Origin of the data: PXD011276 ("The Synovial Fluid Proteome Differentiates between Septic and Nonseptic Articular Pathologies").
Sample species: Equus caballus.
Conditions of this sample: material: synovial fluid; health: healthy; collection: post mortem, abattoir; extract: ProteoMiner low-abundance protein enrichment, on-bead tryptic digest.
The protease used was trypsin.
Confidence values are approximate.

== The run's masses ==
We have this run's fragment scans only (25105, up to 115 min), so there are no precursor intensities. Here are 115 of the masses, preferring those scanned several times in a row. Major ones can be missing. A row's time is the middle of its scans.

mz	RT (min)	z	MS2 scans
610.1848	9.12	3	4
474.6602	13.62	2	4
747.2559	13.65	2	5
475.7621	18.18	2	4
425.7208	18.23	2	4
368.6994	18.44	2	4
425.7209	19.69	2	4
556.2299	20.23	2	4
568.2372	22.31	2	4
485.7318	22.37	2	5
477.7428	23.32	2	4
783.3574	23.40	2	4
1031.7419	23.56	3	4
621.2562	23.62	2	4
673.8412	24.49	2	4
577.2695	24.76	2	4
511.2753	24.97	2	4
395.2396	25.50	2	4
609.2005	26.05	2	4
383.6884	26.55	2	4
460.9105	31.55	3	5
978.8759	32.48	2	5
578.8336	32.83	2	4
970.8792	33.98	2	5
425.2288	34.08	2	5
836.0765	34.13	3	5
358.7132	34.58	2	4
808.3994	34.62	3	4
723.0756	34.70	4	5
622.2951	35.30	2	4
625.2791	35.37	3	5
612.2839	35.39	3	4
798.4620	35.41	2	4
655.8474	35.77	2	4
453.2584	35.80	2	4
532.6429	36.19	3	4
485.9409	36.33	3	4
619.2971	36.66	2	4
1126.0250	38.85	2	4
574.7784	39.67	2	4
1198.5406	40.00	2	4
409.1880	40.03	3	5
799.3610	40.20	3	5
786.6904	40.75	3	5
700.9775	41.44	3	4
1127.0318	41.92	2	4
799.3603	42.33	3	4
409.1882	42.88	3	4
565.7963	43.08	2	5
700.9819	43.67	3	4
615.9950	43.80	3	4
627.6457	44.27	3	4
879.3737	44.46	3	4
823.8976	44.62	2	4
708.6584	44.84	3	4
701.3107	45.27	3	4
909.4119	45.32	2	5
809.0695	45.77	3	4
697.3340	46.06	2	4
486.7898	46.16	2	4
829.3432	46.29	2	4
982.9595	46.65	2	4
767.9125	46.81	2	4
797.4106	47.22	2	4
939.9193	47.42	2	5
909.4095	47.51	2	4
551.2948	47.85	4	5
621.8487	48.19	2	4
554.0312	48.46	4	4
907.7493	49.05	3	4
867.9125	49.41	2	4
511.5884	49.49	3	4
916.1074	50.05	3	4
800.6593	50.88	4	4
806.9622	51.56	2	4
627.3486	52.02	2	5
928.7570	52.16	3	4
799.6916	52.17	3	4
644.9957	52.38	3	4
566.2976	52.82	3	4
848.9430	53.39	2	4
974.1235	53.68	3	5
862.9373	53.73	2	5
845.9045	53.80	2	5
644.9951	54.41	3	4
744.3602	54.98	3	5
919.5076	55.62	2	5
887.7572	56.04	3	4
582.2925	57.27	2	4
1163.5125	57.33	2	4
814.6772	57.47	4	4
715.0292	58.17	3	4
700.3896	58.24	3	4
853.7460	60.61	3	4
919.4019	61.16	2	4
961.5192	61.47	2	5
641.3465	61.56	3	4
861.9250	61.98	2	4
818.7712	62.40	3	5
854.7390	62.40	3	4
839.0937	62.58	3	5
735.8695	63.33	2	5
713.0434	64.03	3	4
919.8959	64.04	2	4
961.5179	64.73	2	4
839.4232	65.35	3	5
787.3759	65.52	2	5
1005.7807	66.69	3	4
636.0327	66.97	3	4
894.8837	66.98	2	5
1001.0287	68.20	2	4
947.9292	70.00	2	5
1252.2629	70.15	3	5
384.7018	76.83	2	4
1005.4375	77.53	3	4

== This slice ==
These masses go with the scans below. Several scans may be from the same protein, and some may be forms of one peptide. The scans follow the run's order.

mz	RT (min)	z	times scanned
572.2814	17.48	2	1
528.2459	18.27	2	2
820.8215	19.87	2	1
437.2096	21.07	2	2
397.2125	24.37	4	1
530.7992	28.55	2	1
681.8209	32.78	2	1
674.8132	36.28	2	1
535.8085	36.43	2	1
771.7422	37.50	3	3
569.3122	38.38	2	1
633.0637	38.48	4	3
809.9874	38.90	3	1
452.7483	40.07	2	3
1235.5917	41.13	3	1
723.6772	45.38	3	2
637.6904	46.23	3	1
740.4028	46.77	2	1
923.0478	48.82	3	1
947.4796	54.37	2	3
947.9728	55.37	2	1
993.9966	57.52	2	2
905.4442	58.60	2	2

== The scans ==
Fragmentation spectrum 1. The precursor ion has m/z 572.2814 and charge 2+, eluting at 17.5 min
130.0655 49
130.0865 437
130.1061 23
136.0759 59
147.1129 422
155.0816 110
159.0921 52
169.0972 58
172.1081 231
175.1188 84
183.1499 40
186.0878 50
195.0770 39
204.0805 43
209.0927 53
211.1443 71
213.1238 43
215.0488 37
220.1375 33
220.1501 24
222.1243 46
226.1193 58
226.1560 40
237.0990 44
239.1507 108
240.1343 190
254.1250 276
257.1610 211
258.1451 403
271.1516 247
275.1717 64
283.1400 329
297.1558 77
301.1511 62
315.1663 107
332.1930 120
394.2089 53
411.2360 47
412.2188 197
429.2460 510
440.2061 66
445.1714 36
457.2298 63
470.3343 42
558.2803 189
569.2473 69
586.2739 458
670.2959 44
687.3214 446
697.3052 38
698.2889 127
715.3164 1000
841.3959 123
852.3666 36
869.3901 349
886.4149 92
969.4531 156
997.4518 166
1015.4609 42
Annotation: {"b5": 715.32, "y4": 429.25, "b4": 586.27, "a5": 687.32, "y1-NH3": 130.09, "y1": 147.11, "y2-NH3": 258.15, "b7": 869.39, "int(PGQ)": 283.14, "b2-NH3": 254.13, "b2": 271.15, "y2-H2O": 257.16, "y4-NH3": 412.22, "a4": 558.28, "b8": 997.45, "a8": 969.45, "b5-NH3": 698.29, "a7": 841.40, "y3": 332.19, "int(PG)": 155.08, "y3-NH3": 315.17, "b4-NH3": 569.25, "b3-NH3": 440.21, "y2": 275.17, "b3": 457.23, "imm. W": 159.09, "int(GQ)": 186.09, "y4-H2O": 411.24, "b5-H2O": 697.31, "int(WEE)": 445.17, "b7-NH3": 852.37}
Best hit: NRWEEPGQK
Confidence: secure, 99%
Other contenders: none
From: Complement C3 (C3, A0A9L0RG95)

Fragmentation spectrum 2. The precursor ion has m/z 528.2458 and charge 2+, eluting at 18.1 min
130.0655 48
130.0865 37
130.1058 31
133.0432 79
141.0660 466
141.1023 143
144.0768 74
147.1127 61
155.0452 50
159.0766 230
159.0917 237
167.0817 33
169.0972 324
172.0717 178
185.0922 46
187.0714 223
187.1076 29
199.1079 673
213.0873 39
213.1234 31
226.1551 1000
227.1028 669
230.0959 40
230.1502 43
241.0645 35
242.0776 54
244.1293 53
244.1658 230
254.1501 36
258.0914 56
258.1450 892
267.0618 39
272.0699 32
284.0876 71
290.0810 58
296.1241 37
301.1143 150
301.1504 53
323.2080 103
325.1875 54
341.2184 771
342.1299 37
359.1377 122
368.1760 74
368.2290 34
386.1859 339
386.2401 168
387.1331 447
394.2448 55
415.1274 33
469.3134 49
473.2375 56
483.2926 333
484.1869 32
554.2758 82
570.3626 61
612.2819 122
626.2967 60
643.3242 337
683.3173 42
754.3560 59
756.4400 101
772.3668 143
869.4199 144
Annotation: {"y3": 258.15, "int(PEC[+57.0215])": 387.13, "int(C[+57.0215]PK)": 386.19, "y6": 643.32, "y5": 483.29, "a2": 159.08, "b2": 187.07, "y4": 386.24, "y8": 869.42, "y7": 772.37, "int(PEC[+57.0215]PK)": 612.28, "int(PKP)": 323.21, "imm. C(cam)": 133.04, "y6-NH3": 626.30, "y7-H2O": 754.36, "int(PKPA)": 394.24, "int(DPE)": 342.13, "y4-H2O": 368.23, "int(PEC[+57.0215]P)": 484.19}
Best hit: ADPEC[+57.0215]PKPAA
Confidence: secure, 99%
Other contenders: none
From: Complement C3 (C3, A0A9L0RG95)

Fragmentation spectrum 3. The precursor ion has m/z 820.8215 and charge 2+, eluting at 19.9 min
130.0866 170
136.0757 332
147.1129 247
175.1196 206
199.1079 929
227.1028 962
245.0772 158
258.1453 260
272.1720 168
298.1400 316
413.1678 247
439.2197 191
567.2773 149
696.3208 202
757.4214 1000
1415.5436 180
Annotation: {"b2": 227.10, "a2": 199.11, "imm. Y": 136.08, "b3": 298.14, "y2-H2O": 258.15, "y1": 147.11, "b4": 413.17, "y5": 696.32, "y3": 439.22, "y1-NH3": 130.09, "int(DE)": 245.08, "y4": 567.28}
Best hit: PEADEC[+57.0215]QDEQYEK
Confidence: secure, 99%
Other contenders: none
From: a variant or close relative of Complement C3 (C3, A0A9L0RG95)

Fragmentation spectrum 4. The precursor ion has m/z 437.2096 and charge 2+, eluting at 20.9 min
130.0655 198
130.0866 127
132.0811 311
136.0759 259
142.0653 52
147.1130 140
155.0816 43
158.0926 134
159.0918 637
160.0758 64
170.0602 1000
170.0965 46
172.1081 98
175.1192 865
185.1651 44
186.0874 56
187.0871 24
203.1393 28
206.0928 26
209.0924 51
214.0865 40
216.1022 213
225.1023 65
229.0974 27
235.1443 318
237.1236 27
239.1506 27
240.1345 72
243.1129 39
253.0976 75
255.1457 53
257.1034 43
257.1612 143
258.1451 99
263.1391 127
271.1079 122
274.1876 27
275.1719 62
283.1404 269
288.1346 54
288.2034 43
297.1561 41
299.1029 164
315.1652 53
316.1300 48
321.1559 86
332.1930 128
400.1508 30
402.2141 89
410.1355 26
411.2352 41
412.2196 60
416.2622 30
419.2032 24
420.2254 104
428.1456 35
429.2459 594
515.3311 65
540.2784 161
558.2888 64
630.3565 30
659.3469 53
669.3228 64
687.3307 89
Against scan 1, the neutral mass is about 270.14 Da lighter. The peaks in common include scan 1's y1, y2, y3 and y4. Shifted by that mass: that scan's b4 to 316.13 (b2 here).
Annotation: {"imm. W": 159.09, "y4": 429.25, "int(PGQ)": 283.14, "y5-H2O": 540.28, "y2-H2O": 257.16, "y1": 147.11, "y3": 332.19, "y1-NH3": 130.09, "y2-NH3": 258.15, "y6": 687.33, "y6-H2O": 669.32, "y5": 558.29, "y2": 275.17, "y4-NH3": 412.22, "a2": 288.13, "y3-NH3": 315.17, "b2": 316.13, "y4-H2O": 411.24}
Best hit: WEEPGQK
Confidence: secure, 99%
Other contenders: none
From: Complement C3 (C3, A0A9L0RG95)

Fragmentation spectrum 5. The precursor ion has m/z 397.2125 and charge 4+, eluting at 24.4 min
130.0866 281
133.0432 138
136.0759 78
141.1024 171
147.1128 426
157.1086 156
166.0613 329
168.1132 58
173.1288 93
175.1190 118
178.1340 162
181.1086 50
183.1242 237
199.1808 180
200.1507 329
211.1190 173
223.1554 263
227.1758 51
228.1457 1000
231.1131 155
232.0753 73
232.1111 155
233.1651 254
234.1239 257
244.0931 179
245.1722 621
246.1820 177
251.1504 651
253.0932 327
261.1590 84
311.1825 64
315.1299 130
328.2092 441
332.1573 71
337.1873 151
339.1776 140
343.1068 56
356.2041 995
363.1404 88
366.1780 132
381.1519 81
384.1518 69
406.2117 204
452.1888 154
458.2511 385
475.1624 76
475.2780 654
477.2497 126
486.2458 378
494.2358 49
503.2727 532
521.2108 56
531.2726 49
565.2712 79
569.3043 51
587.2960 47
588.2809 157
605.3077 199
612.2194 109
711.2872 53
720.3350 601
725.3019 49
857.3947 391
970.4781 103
Annotation: {"b2": 228.15, "b3": 356.20, "a4": 475.28, "int(LH)": 251.15, "y6": 720.34, "b4": 503.27, "a3": 328.21, "y1": 147.11, "y7": 857.39, "b4-NH3": 486.25, "a2": 200.15, "int(HD)": 253.09, "y1-NH3": 130.09, "int(LH-CO)": 223.16, "int(FI-CO)": 233.17, "y3": 406.21, "y5": 605.31, "int(IL-CO)": 199.18, "int(DQ)": 244.09, "y2": 246.18, "b2-NH3": 211.12, "y5-NH3": 588.28, "int(HDQA)": 452.19, "b3-NH3": 339.18, "imm. C(cam)": 133.04, "int(LHD)": 366.18, "int(DQA)": 315.13, "y4": 477.25, "y8": 970.48, "int(FI)": 261.16, "int(HDQ)": 381.15, "int(DQAC[+57.0215])": 475.16, "int(AC[+57.0215])": 232.08, "int(IL)": 227.18, "int(LHDQ)": 494.24}
Best hit: RAQFILHDQAC[+57.0215]VK
Confidence: secure, 99%
Other contenders: none
From: a variant or close relative of Complement C3 (C3, A0A9L0RG95)

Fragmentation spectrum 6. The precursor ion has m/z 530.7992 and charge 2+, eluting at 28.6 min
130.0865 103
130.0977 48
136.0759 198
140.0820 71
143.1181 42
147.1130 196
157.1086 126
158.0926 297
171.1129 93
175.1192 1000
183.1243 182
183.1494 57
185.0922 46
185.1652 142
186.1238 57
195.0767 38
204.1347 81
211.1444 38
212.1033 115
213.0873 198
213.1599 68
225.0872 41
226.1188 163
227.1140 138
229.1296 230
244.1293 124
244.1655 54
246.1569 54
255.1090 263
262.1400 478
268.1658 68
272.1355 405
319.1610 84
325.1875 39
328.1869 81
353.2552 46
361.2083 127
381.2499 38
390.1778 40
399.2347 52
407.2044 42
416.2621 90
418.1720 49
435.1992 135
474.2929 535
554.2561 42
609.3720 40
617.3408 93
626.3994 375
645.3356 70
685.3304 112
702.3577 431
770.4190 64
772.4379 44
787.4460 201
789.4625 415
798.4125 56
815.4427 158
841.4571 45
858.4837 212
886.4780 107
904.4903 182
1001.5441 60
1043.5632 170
Annotation: {"y1": 175.12, "b6": 702.36, "y7": 789.46, "b2": 272.14, "y6": 626.40, "y1-NH3": 158.09, "b2-NH3": 255.11, "y2-NH3": 229.13, "a8": 858.48, "a7": 787.45, "imm. Y": 136.08, "y8": 904.49, "b7": 815.44, "b3": 435.20, "y1-H2O": 157.11, "b6-NH3": 685.33, "b8": 886.48, "a5": 617.34, "int(LG)": 171.11, "y4": 416.26, "b5": 645.34, "int(PLG)": 268.17, "int(PL-CO)": 183.15, "b7-NH3": 798.41, "y2": 246.16, "y4-NH3": 399.23, "b3-NH3": 418.17, "y7-NH3": 772.44, "int(LG-CO)": 143.12, "a3": 407.20, "y6-NH3": 609.37, "int(PLGL)": 381.25, "int(PL)": 211.14}
Best hit: RDYPLGLAR
Confidence: secure, 99%
Other contenders: none
From: Complement C3 (C3, A0A9L0RG95)

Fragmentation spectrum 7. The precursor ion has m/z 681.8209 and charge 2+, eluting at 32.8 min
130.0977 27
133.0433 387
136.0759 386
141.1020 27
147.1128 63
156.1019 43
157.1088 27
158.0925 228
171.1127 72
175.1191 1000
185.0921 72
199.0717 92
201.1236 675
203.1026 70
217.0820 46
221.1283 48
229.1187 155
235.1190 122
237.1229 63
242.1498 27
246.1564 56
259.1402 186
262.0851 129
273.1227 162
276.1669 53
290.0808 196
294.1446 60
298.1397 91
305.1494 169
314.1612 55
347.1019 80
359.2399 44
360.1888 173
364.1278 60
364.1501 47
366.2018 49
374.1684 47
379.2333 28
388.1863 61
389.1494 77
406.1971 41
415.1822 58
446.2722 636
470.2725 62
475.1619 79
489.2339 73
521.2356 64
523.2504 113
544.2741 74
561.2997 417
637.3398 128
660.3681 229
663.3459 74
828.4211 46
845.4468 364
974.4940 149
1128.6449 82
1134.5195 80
Annotation: {"y1": 175.12, "a2": 201.12, "y4": 446.27, "y5": 561.30, "imm. C(cam)": 133.04, "y8": 845.45, "y6": 660.37, "y1-NH3": 158.09, "int(C[+57.0215]E)": 290.08, "b2": 229.12, "y9": 974.49, "int(C[+57.0215]E-CO)": 262.09, "y10": 1134.52, "int(C[+57.0215]EG)": 347.10, "int(C[+57.0215]EGQ)": 475.16, "b3": 389.15, "y5-NH3": 544.27, "y2": 246.16, "y8-NH3": 828.42, "y3": 359.24, "y1-H2O": 157.11}
Best hit: DIC[+57.0215]EGQVN[+0.9840]SLAR
Confidence: secure, 99%
Other contenders: none
From: Complement C3 (C3, A0A9L0RG95)

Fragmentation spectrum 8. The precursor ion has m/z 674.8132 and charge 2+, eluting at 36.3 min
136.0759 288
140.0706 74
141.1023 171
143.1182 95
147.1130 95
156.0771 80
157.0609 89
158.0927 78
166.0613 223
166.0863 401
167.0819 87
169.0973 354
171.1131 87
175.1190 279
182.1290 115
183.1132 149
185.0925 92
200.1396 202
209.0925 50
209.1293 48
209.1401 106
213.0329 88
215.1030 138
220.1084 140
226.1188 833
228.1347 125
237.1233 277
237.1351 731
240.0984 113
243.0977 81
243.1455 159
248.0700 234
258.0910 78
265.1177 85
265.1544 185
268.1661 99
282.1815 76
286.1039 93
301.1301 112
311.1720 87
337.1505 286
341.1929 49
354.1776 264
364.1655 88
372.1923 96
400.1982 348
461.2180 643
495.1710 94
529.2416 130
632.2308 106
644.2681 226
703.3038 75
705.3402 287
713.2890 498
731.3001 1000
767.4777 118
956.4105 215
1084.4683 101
Annotation: {"b6": 731.30, "b2": 237.14, "b6-H2O": 713.29, "y1": 166.09, "b3": 400.20, "imm. Y": 136.08, "int(PQQ)": 354.18, "b5": 644.27, "b8": 956.41, "y2": 265.15, "b4": 529.24, "a2": 209.14, "b9": 1084.47, "int(YEDS)": 495.17, "a6": 703.30}
Best hit: VHYEDSPQQVF
Confidence: secure, 99%
Other contenders: none
From: Complement C3 (C3, A0A9L0RG95)

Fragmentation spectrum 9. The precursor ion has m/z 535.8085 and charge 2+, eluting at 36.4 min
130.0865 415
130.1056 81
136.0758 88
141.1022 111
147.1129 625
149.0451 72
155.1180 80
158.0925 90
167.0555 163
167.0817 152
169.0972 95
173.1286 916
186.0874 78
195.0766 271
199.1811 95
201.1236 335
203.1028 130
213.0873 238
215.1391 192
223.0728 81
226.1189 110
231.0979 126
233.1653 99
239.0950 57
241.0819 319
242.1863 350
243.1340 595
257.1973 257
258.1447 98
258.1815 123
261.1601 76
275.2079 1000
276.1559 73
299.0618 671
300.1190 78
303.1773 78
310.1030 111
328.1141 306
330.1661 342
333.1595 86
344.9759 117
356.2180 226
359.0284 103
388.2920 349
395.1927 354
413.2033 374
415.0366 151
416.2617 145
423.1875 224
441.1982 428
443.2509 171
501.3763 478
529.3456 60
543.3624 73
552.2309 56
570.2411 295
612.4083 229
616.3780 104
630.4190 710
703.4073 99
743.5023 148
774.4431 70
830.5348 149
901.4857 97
Annotation: {"y2": 275.21, "int(SL-CO)": 173.13, "y5": 630.42, "y1": 147.11, "int(LE)": 243.13, "y4": 501.38, "b4": 441.20, "y1-NH3": 130.09, "a4": 413.20, "int(IK)": 242.19, "y3": 388.29, "int(ESL)": 330.17, "int(SL)": 201.12, "b2": 241.08, "b3": 328.11, "b5": 570.24, "y2-H2O": 257.20, "a2": 213.09, "y5-H2O": 612.41, "int(LEL)": 356.22, "b4-H2O": 423.19, "int(LE-CO)": 215.14, "int(SLEL)": 443.25, "y7": 830.53, "y6": 743.50, "y2-NH3": 258.18, "b3-H2O": 310.10, "b2-H2O": 223.07, "a3": 300.12, "b5-H2O": 552.23}
Best hit: [-17.0265]-QESLELIKK
Confidence: secure, 99%
Other contenders: none
From: Complement C3 (C3, A0A9L0RG95)

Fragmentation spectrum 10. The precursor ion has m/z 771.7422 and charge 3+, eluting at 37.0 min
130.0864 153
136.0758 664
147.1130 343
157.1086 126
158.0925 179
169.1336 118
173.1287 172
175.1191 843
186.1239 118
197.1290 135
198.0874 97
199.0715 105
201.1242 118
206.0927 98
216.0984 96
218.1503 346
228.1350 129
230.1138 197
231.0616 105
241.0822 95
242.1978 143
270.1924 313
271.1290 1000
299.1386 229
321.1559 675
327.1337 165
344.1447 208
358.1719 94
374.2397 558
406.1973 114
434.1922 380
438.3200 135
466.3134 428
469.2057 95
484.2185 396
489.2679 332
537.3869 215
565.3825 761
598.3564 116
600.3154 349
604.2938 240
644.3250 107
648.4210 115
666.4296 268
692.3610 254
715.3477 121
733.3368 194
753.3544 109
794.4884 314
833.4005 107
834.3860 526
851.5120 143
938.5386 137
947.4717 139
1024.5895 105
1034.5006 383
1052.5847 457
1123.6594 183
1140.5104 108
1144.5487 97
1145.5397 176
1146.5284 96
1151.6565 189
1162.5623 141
Annotation: {"b3-H2O++": 175.12, "b5": 565.38, "y4": 374.24, "y8": 834.39, "b10": 1052.58, "b4": 466.31, "y10": 1034.50, "y2": 218.15, "y1": 147.11, "y5": 489.27, "b7": 794.49, "b2": 270.19, "b6": 666.43, "y6": 604.29, "a5": 537.39, "int(TQ)": 230.11, "y7": 733.34, "b11": 1151.66, "a11": 1123.66, "y11-NH3": 1145.54, "y1-NH3": 130.09, "a2": 242.20, "b8": 851.51, "y11": 1162.56, "y9": 947.47, "b9": 938.54, "int(PV)": 197.13, "a4": 438.32, "int(VQ)": 228.14, "int(PV-CO)": 169.13, "y2-NH3": 201.12, "b6-H2O": 648.42, "int(DD)": 231.06, "a10": 1024.59, "y11-H2O": 1144.55, "int(QS-H2O)": 198.09, "int(QS)": 216.10, "int(GSNV)": 358.17}
Best hit: RIPVVTQGSNVQSLTQ[+0.9840]DDGVAK
Confidence: secure, 99%
Other contenders: none
From: Complement C3 (C3, A0A9L0RG95)

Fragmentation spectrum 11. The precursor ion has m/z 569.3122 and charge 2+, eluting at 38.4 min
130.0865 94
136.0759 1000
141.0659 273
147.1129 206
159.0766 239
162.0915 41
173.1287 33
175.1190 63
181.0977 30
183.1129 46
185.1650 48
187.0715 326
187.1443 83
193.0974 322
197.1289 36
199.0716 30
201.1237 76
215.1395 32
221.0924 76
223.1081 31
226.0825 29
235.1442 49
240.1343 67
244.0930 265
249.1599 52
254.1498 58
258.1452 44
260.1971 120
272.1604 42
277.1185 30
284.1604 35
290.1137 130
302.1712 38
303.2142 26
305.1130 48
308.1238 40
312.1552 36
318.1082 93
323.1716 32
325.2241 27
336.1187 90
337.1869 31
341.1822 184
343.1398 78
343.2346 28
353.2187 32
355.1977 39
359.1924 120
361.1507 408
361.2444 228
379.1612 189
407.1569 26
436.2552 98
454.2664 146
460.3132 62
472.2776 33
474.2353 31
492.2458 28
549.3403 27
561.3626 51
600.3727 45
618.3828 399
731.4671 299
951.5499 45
Annotation: {"imm. Y": 136.08, "y6": 618.38, "b2": 187.07, "int(GY-CO)": 193.10, "y7": 731.47, "b3": 244.09, "a2": 159.08, "y3": 361.24, "y1": 147.11, "a4": 379.16, "int(GTVT)": 359.19, "y2": 260.20, "y1-NH3": 130.09, "int(N[+0.9840]GY)": 336.12, "int(TI-CO)": 187.14, "int(TV)": 201.12, "int(GY)": 221.09, "int(GTV-H2O)": 240.13, "y4": 460.31, "int(LGT-H2O)": 254.15, "y5": 561.36, "int(TV-H2O)": 183.11, "y6-H2O": 600.37, "y9": 951.55, "int(GTV)": 258.15, "int(LGT)": 272.16, "int(TVT)": 302.17, "int(TI-H2O)": 197.13, "int(TVT-H2O)": 284.16, "int(TV-CO)": 173.13, "int(TI)": 215.14, "b3-H2O": 226.08, "y3-H2O": 343.23, "b4": 407.16}
Best hit: AN[+0.9840]GYLGTVTIK
Confidence: secure, 98%
Other contenders: none
From: Complement C3 (C3, A0A9L0RG95)

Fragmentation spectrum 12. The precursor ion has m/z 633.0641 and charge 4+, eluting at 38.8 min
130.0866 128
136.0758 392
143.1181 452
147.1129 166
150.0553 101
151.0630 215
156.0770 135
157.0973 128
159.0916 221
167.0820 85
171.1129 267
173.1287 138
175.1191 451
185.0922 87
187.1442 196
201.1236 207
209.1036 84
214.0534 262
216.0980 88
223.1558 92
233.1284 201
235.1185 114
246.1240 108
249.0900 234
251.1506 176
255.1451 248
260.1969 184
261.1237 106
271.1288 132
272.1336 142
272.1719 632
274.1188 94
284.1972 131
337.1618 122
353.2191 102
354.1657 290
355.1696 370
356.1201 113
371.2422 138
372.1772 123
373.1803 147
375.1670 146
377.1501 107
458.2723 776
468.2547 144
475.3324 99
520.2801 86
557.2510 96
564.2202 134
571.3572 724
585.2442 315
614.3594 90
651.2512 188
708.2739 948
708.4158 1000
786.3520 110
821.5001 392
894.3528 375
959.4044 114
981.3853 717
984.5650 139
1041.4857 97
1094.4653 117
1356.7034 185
Annotation: {"y6": 708.42, "y4": 458.27, "y5": 571.36, "y2": 272.17, "y1": 175.12, "imm. Y": 136.08, "y7": 821.50, "b5": 585.24, "y2-NH3": 255.15, "b2": 249.09, "y13": 1356.70, "int(PYN)": 375.17, "y8": 984.57, "y3": 371.24, "int(QAH)": 337.16, "b8": 959.40, "b3": 377.15, "a5": 557.25, "b2-CH4SO": 185.09}
Best hit: TM[+15.9949]QAHPYNTLGGSGNYLHLSVPR
Confidence: secure, 99%
Other contenders: none
From: Complement C3 (C3, A0A9L0RG95)

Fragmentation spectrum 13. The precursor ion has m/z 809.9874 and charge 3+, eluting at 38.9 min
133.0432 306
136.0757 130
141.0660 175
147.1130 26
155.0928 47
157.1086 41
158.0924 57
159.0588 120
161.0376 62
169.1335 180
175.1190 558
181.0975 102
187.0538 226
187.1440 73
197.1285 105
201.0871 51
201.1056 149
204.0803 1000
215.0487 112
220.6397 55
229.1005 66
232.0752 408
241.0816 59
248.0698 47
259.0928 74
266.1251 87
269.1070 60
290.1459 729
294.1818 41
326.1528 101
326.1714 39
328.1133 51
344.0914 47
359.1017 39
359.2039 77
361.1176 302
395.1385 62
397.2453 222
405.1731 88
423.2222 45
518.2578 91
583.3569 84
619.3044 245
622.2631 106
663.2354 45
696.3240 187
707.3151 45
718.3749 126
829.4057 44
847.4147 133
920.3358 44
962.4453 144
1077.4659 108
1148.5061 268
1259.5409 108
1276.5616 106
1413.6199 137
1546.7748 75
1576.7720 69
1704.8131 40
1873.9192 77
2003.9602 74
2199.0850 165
Annotation: {"a2": 204.08, "y2": 290.15, "y1": 175.12, "b2": 232.08, "a1": 133.04, "b3": 361.12, "y10": 1148.51, "y5": 619.30, "y8": 962.45, "y12": 1413.62, "y7": 847.41, "y6": 718.37, "y9": 1077.47, "y11-NH3": 1259.54, "y11": 1276.56, "y4": 518.26, "y3": 405.17, "int(HQ)": 266.13, "int(EE)": 259.09, "int(SC[+57.0215]F)": 395.14, "int(MH)": 269.11, "int(EE-H2O)": 241.08, "y1-NH3": 158.09, "int(AE)": 201.09, "int(SC[+57.0215])": 248.07, "y12++": 707.32, "y7-H2O": 829.41, "y1-H2O": 157.11}
Best hit: C[+57.0215]AEESC[+57.0215]FMHQADDEVTLDDR
Confidence: secure, 99%
Other contenders: none
From: a variant or close relative of Complement C3 (C3, A0A9L0RG95)

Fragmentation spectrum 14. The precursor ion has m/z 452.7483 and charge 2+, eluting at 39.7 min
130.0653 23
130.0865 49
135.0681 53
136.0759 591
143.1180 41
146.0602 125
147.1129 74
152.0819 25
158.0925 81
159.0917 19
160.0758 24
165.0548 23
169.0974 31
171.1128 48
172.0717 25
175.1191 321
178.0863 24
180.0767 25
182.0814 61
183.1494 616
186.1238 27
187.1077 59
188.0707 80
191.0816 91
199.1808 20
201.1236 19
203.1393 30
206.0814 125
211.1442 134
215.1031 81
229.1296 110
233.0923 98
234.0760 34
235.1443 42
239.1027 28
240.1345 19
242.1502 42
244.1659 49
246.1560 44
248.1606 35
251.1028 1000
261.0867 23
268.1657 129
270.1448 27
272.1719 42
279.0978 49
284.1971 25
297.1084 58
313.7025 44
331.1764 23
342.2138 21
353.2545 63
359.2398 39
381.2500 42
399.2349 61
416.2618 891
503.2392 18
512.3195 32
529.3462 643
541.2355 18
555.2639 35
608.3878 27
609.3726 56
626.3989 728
Compared with scan 6, the neutral mass is about 156.10 Da lighter. The peaks in common include that scan's y1, y2, y4 and y6. Moved by the same mass: scan 6's b3 to 279.10 (b2 here).
Annotation: {"a2": 251.10, "y4": 416.26, "y6": 626.40, "y5": 529.35, "int(PL-CO)": 183.15, "imm. Y": 136.08, "y1": 175.12, "int(PL)": 211.14, "int(PLG)": 268.17, "y2-NH3": 229.13, "y1-NH3": 158.09, "y4-NH3": 399.23, "y6-NH3": 609.37, "b2": 279.10, "int(LG)": 171.11, "y2": 246.16, "y6++": 313.70, "int(PLGL)": 381.25, "int(GLA)": 242.15, "int(LG-CO)": 143.12, "y3": 359.24, "y5-NH3": 512.32, "int(LGL)": 284.20, "b2-H2O": 261.09, "y3-NH3": 342.21}
Best hit: DYPLGLAR
Confidence: secure, 99%
Other contenders: none
From: Complement C3 (C3, A0A9L0RG95)

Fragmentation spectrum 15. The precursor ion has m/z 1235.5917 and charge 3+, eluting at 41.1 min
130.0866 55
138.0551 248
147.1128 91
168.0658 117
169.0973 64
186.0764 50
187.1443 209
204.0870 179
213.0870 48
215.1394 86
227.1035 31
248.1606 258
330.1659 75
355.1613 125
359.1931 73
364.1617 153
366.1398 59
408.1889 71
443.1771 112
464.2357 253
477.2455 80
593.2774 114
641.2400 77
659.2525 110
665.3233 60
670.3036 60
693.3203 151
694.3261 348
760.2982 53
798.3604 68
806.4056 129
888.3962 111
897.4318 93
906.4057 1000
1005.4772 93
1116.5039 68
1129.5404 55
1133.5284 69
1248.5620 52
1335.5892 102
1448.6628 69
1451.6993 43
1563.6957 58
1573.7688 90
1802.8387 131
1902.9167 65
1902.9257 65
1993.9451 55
Annotation: {"y8": 906.41, "y6": 694.33, "y2": 248.16, "y4": 464.24, "a2": 187.14, "int(PEH)": 364.16, "b6": 693.32, "y17": 1802.84, "b7": 806.41, "int(PAAD)": 355.16, "y5": 593.28, "int(PDTE)": 443.18, "y8-H2O": 888.40, "int(PDTESE)": 659.25, "y12": 1335.59, "y9": 1005.48, "y1": 147.11, "b2": 215.14, "int(PEHL)": 477.25, "b3": 330.17, "y3-H2O": 359.19, "y10": 1133.53, "y13": 1448.66, "y10-NH3": 1116.50, "b17": 1902.93, "int(PA)": 169.10, "a6": 665.32, "y14": 1563.70, "y1-NH3": 130.09, "y11": 1248.56, "int(DP)": 213.09, "int(PE)": 227.10}
Best hit: TLDPEHLGQNGVQREEVPAADLSDQVPDTESETK
Confidence: secure, 99%
Other contenders: none
From: Complement C3 (C3, A0A9L0RG95)

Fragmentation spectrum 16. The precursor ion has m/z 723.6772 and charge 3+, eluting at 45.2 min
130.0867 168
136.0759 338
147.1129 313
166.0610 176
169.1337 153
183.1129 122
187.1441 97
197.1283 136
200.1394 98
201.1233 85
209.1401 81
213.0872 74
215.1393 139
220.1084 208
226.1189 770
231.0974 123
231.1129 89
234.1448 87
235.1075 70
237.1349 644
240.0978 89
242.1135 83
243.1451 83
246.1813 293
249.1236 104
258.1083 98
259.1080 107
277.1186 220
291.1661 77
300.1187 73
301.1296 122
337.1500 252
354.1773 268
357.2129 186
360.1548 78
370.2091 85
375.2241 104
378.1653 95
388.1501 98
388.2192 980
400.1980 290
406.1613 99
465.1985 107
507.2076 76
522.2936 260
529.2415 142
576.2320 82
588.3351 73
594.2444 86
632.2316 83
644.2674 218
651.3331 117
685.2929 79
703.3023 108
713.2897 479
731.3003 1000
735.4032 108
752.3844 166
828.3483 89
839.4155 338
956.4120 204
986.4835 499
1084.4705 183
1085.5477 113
Compared with scan 8, this peptide measures about 820.40 Da heavier. Shared peaks include scan 8's b2, b3, b4, b5, b6, b8 and b9. Moved by the same mass: that scan's y1 to 986.48 (y8 here), y2 to 1085.55 (y9 here).
Annotation: {"b6": 731.30, "int(PQ)": 226.12, "b2": 237.13, "y8": 986.48, "b6-H2O": 713.29, "y7": 839.42, "imm. Y": 136.08, "y1": 147.11, "y2": 246.18, "b3": 400.20, "int(PQQ)": 354.18, "y4": 522.29, "int(EF)": 277.12, "b5": 644.27, "b8": 956.41, "y3-H2O": 357.21, "b9": 1084.47, "y1-NH3": 130.09, "y6": 752.38, "b4": 529.24, "int(TE)": 231.10, "int(HY)": 301.13, "y5": 651.33, "y9": 1085.55, "a6": 703.30, "int(FSTE)": 465.20, "int(EF-H2O)": 259.11, "int(EF-CO)": 249.12, "y3": 375.22, "int(EFE)": 406.16, "int(EFE-H2O)": 388.15, "int(TEF)": 378.17, "b7": 828.35, "a2": 209.14, "int(TEF-H2O)": 360.15, "int(TEFE)": 507.21, "int(TE-H2O)": 213.09, "int(DSP)": 300.12, "int(FS)": 235.11}
Best hit: VHYEDSPQQVFSTEFEVK
Confidence: secure, 99%
Other contenders: none
From: a variant or close relative of Complement C3 (C3, A0A9L0RG95)
Apparently also in the isolation window: ITYGETGGNSPVQEFTVPGSK, 3+, precursor 723.36. Ions: b2 215.14, y2 234.14, y3 291.17, y4 388.22, y6 588.34, y7 735.40

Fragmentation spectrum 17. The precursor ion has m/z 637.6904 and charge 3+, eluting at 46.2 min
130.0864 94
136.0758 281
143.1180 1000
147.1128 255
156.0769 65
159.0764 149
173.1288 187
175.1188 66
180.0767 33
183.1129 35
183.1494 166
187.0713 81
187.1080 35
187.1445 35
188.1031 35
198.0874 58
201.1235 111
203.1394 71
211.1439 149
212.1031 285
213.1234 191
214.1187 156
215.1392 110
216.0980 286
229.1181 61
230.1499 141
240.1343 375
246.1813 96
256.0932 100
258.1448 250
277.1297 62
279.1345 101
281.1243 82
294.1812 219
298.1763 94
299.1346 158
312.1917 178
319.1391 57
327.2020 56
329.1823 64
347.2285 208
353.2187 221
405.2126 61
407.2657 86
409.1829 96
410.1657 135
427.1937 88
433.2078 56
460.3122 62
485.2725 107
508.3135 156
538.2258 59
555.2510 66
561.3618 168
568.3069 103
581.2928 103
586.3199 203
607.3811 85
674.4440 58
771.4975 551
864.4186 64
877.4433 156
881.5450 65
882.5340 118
Annotation: {"a1": 143.12, "y7": 771.50, "b2-H2O": 240.13, "int(NT)": 216.10, "int(PN)": 212.10, "y1": 147.11, "b2": 258.14, "b3-H2O": 353.22, "int(PLT-H2O)": 294.18, "y3": 347.23, "b5": 586.32, "int(SI-CO)": 173.13, "int(PLT)": 312.19, "y5": 561.36, "int(PL-CO)": 183.15, "int(PNS)": 299.13, "int(PL)": 211.14, "a2": 230.15, "y8-NH3": 882.53, "int(SI)": 201.12, "int(LT)": 215.14, "b4": 485.27, "b5-H2O": 568.31, "y2": 246.18, "y1-NH3": 130.09, "int(NTPN)": 427.19, "int(PNS-H2O)": 281.12, "int(PNSQQ)": 555.25, "y8-H2O": 881.55, "int(INT)": 329.18, "y4": 460.31, "y6": 674.44, "int(NT-H2O)": 198.09, "int(NT-CO)": 188.10, "int(LT-CO)": 187.14, "int(SI-H2O)": 183.11}
Best hit: [+57.0215]-LSINTPNSQQPLTITVK
Confidence: favoured, 75%
Other contenders: none
From: Complement C3 (C3, A0A9L0RG95), if the peptide is right

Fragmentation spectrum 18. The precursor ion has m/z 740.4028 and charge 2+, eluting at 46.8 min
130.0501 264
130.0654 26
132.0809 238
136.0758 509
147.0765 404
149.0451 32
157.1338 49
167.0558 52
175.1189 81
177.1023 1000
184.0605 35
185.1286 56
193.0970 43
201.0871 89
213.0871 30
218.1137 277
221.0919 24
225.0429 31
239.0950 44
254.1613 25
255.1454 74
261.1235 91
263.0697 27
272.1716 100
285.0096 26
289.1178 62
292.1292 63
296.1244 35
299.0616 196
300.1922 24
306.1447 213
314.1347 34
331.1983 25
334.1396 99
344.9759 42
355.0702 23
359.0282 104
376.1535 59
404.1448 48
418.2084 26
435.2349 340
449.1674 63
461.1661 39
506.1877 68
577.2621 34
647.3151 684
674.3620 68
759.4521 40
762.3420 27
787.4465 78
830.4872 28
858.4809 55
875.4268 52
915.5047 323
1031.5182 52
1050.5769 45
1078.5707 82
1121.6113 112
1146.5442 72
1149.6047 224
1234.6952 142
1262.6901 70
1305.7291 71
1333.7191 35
Annotation: {"imm. Y": 136.08, "y1": 147.08, "b9": 915.50, "y2": 218.11, "y1-NH3": 130.05, "b11": 1149.60, "a12": 1234.70, "a11": 1121.61, "y2-NH3": 201.09, "b10": 1078.57, "b7": 787.45, "a13": 1305.73, "b12": 1262.69, "b6": 674.36, "int(AGY)": 292.13, "b8": 858.48, "a10": 1050.58, "a7": 759.45, "b13": 1333.72, "a8": 830.49, "b2": 254.16, "y3": 331.20}
Best hit: RPYSVAIAGYALAQ
Confidence: secure, 99%
Other contenders: none
From: Complement C3 (C3, A0A9L0RG95)

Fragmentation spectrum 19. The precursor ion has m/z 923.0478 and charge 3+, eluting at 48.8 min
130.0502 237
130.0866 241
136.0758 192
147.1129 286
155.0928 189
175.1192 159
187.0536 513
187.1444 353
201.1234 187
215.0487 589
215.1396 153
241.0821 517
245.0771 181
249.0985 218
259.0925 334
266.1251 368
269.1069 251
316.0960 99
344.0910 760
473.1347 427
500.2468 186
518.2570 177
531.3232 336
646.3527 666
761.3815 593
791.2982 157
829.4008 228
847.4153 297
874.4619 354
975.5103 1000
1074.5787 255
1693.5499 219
Annotation: {"y8": 975.51, "b3": 344.09, "y5": 646.35, "y6": 761.38, "b2": 215.05, "int(EE-H2O)": 241.08, "a2": 187.05, "b4": 473.13, "int(HQ)": 266.13, "y7": 874.46, "int(TL-CO)": 187.14, "y4": 531.32, "int(EE)": 259.09, "y1": 147.11, "y9": 1074.58, "int(MH)": 269.11, "y1-NH3": 130.09, "b14": 1693.55, "int(VT)": 201.12, "int(LDDR)": 500.25, "int(DE)": 245.08, "int(TL)": 215.14, "a3": 316.10}
Best hit: C[+39.9949]AEESC[+57.0215]FMHQADDEVTLDDRLDK
Confidence: uncertain, 40%
Other contenders: none
From: a variant or close relative of Complement C3 (C3, A0A9L0RG95), if the peptide is right

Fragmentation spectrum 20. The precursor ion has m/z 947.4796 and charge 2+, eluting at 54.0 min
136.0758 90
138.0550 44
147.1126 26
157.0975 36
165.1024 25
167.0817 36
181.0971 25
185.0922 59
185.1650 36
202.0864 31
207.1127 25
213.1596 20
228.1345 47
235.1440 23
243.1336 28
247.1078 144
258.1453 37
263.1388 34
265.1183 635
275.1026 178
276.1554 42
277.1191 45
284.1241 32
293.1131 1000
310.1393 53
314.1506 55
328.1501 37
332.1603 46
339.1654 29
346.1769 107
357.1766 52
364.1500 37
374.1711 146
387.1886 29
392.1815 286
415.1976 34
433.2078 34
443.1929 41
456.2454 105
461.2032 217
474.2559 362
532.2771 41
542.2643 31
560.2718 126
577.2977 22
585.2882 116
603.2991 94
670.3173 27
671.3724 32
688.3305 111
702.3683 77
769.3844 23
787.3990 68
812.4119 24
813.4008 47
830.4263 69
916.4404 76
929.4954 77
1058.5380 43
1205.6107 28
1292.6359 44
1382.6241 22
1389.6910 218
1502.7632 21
Annotation: {"b2": 293.11, "a2": 265.12, "y4": 474.26, "b3": 392.18, "y12": 1389.69, "int(PSFE)": 461.20, "b2-H2O": 275.10, "b3-H2O": 374.17, "int(PSFEV)": 560.27, "y5-H2O": 585.29, "int(PSFEVQ)": 688.33, "y4-H2O": 456.25, "y5": 603.30, "imm. Y": 136.08, "y8": 929.50, "y6": 702.37, "y7": 830.43, "int(PS)": 185.09, "int(PSF-H2O)": 314.15, "int(EPT-H2O)": 310.14, "int(EVQ)": 357.18, "y7-NH3": 813.40, "int(VQ)": 228.13, "int(PSF)": 332.16, "int(FE)": 277.12, "y11": 1292.64, "y9": 1058.54, "y2": 276.16, "y2-H2O": 258.15, "int(SFE)": 364.15, "int(EPT)": 328.15, "int(PS-H2O)": 167.08, "int(PS-CO)": 157.10, "int(VL-CO)": 185.17, "int(YV)": 263.14, "int(EVQ-H2O)": 339.17, "y10": 1205.61, "y1": 147.11, "y7-H2O": 812.41, "int(YV-CO)": 235.14, "y13": 1502.76, "int(VL)": 213.16}
Best hit: EYVLPSFEVQVEPTEK
Confidence: secure, 99%
Other contenders: none
From: Complement C3 (C3, A0A9L0RG95)

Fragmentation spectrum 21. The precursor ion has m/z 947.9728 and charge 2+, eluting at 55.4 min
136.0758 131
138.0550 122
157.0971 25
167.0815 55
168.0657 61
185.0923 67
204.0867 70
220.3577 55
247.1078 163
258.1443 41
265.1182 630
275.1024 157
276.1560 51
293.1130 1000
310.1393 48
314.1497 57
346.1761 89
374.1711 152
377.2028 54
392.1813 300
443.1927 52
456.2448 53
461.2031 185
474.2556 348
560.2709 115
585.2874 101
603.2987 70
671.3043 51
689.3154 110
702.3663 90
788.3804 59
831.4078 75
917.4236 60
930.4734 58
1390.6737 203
Compared with scan 20, the neutral mass is about 0.99 Da heavier. Recurring here: scan 20's b2, b3, y2, y4, y5 and y6. Moved by the same mass: that scan's y7 to 831.41, y8 to 930.47, y12 to 1390.67.
Annotation: {"b2": 293.11, "a2": 265.12, "y4": 474.26, "b3": 392.18, "y12": 1390.67, "int(PSFE)": 461.20, "b2-H2O": 275.10, "b3-H2O": 374.17, "imm. Y": 136.08, "int(PSFEV)": 560.27, "int(PSFEVQ[+0.9840])": 689.32, "y5-H2O": 585.29, "y6": 702.37, "y7": 831.41, "y5": 603.30, "int(PS)": 185.09, "y8": 930.47, "int(PS-H2O)": 167.08, "y3": 377.20, "y4-H2O": 456.24, "y2": 276.16, "y2-H2O": 258.14, "int(PS-CO)": 157.10}
Best hit: EYVLPSFEVQ[+0.9840]VEPTEK
Confidence: secure, 99%
Other contenders: none
From: Complement C3 (C3, A0A9L0RG95)

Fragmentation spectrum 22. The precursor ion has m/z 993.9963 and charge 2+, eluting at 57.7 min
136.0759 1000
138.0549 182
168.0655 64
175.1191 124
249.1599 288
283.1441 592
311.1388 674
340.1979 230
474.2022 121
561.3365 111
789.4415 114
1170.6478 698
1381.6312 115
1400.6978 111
Annotation: {"imm. Y": 136.08, "y11": 1170.65, "b2": 311.14, "a2": 283.14, "y1": 175.12, "b3": 474.20, "y7": 789.44, "y13": 1400.70, "y5": 561.34}
Best hit: FYYIDDPNGLEVTITAR
Confidence: probable, 90%
Other contenders: none
From: Complement C3 (C3, A0A9L0RG95)

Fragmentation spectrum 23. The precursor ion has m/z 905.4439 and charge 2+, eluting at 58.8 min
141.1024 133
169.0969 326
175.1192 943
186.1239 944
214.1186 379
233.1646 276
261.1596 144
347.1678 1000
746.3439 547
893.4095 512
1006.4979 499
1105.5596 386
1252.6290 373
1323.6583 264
Annotation: {"y3": 347.17, "a2": 186.12, "y1": 175.12, "y7": 746.34, "y8": 893.41, "y9": 1006.50, "y10": 1105.56, "b2": 214.12, "y11": 1252.63, "int(IF-CO)": 233.16, "y12": 1323.66, "int(IF)": 261.16}
Best hit: NVDGTAFVIFGVQDGDR
Confidence: secure, 99%
Other contenders: none
From: Complement C3 (C3, A0A9L0RG95)

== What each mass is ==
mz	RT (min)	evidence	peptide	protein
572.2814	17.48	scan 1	NRWEEPGQK	Complement C3 (A0A9L0RG95)
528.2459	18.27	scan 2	ADPEC[+57.0215]PKPAA	Complement C3 (A0A9L0RG95)
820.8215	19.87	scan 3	PEADEC[+57.0215]QDEQYEK	a variant or close relative of Complement C3 (A0A9L0RG95)
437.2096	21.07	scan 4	WEEPGQK	Complement C3 (A0A9L0RG95)
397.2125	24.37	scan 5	RAQFILHDQAC[+57.0215]VK	a variant or close relative of Complement C3 (A0A9L0RG95)
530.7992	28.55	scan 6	RDYPLGLAR	Complement C3 (A0A9L0RG95)
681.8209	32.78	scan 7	DIC[+57.0215]EGQVN[+0.9840]SLAR	Complement C3 (A0A9L0RG95)
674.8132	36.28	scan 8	VHYEDSPQQVF	Complement C3 (A0A9L0RG95)
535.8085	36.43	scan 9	[-17.0265]-QESLELIKK	Complement C3 (A0A9L0RG95)
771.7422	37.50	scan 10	RIPVVTQGSNVQSLTQ[+0.9840]DDGVAK	Complement C3 (A0A9L0RG95)
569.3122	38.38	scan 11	AN[+0.9840]GYLGTVTIK	Complement C3 (A0A9L0RG95)
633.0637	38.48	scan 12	TM[+15.9949]QAHPYNTLGGSGNYLHLSVPR	Complement C3 (A0A9L0RG95)
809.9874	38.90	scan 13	C[+57.0215]AEESC[+57.0215]FMHQADDEVTLDDR	a variant or close relative of Complement C3 (A0A9L0RG95)
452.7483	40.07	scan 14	DYPLGLAR	Complement C3 (A0A9L0RG95)
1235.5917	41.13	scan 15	TLDPEHLGQNGVQREEVPAADLSDQVPDTESETK	Complement C3 (A0A9L0RG95)
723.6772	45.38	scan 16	VHYEDSPQQVFSTEFEVK	a variant or close relative of Complement C3 (A0A9L0RG95)
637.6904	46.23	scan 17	[+57.0215]-LSINTPNSQQPLTITVK (uncertain)	Complement C3 (A0A9L0RG95), if the peptide is right
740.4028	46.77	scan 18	RPYSVAIAGYALAQ	Complement C3 (A0A9L0RG95)
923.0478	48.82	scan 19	C[+39.9949]AEESC[+57.0215]FMHQADDEVTLDDRLDK (only a guess)	a variant or close relative of Complement C3 (A0A9L0RG95), if the peptide is right
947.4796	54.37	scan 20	EYVLPSFEVQVEPTEK	Complement C3 (A0A9L0RG95)
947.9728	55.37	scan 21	EYVLPSFEVQ[+0.9840]VEPTEK	Complement C3 (A0A9L0RG95)
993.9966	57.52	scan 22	FYYIDDPNGLEVTITAR	Complement C3 (A0A9L0RG95)
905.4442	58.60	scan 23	NVDGTAFVIFGVQDGDR	Complement C3 (A0A9L0RG95)

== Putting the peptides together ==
- Scans 1, 2, 3, 4, 5, 6, 7, 8, 9, 10, 11, 12, 13, 14, 15, 16, 18, 20, 21, 22 and 23: 20 peptides of Complement C3 (C3, A0A9L0RG95) or of its close relatives. Scans 17 and 19 may belong here too.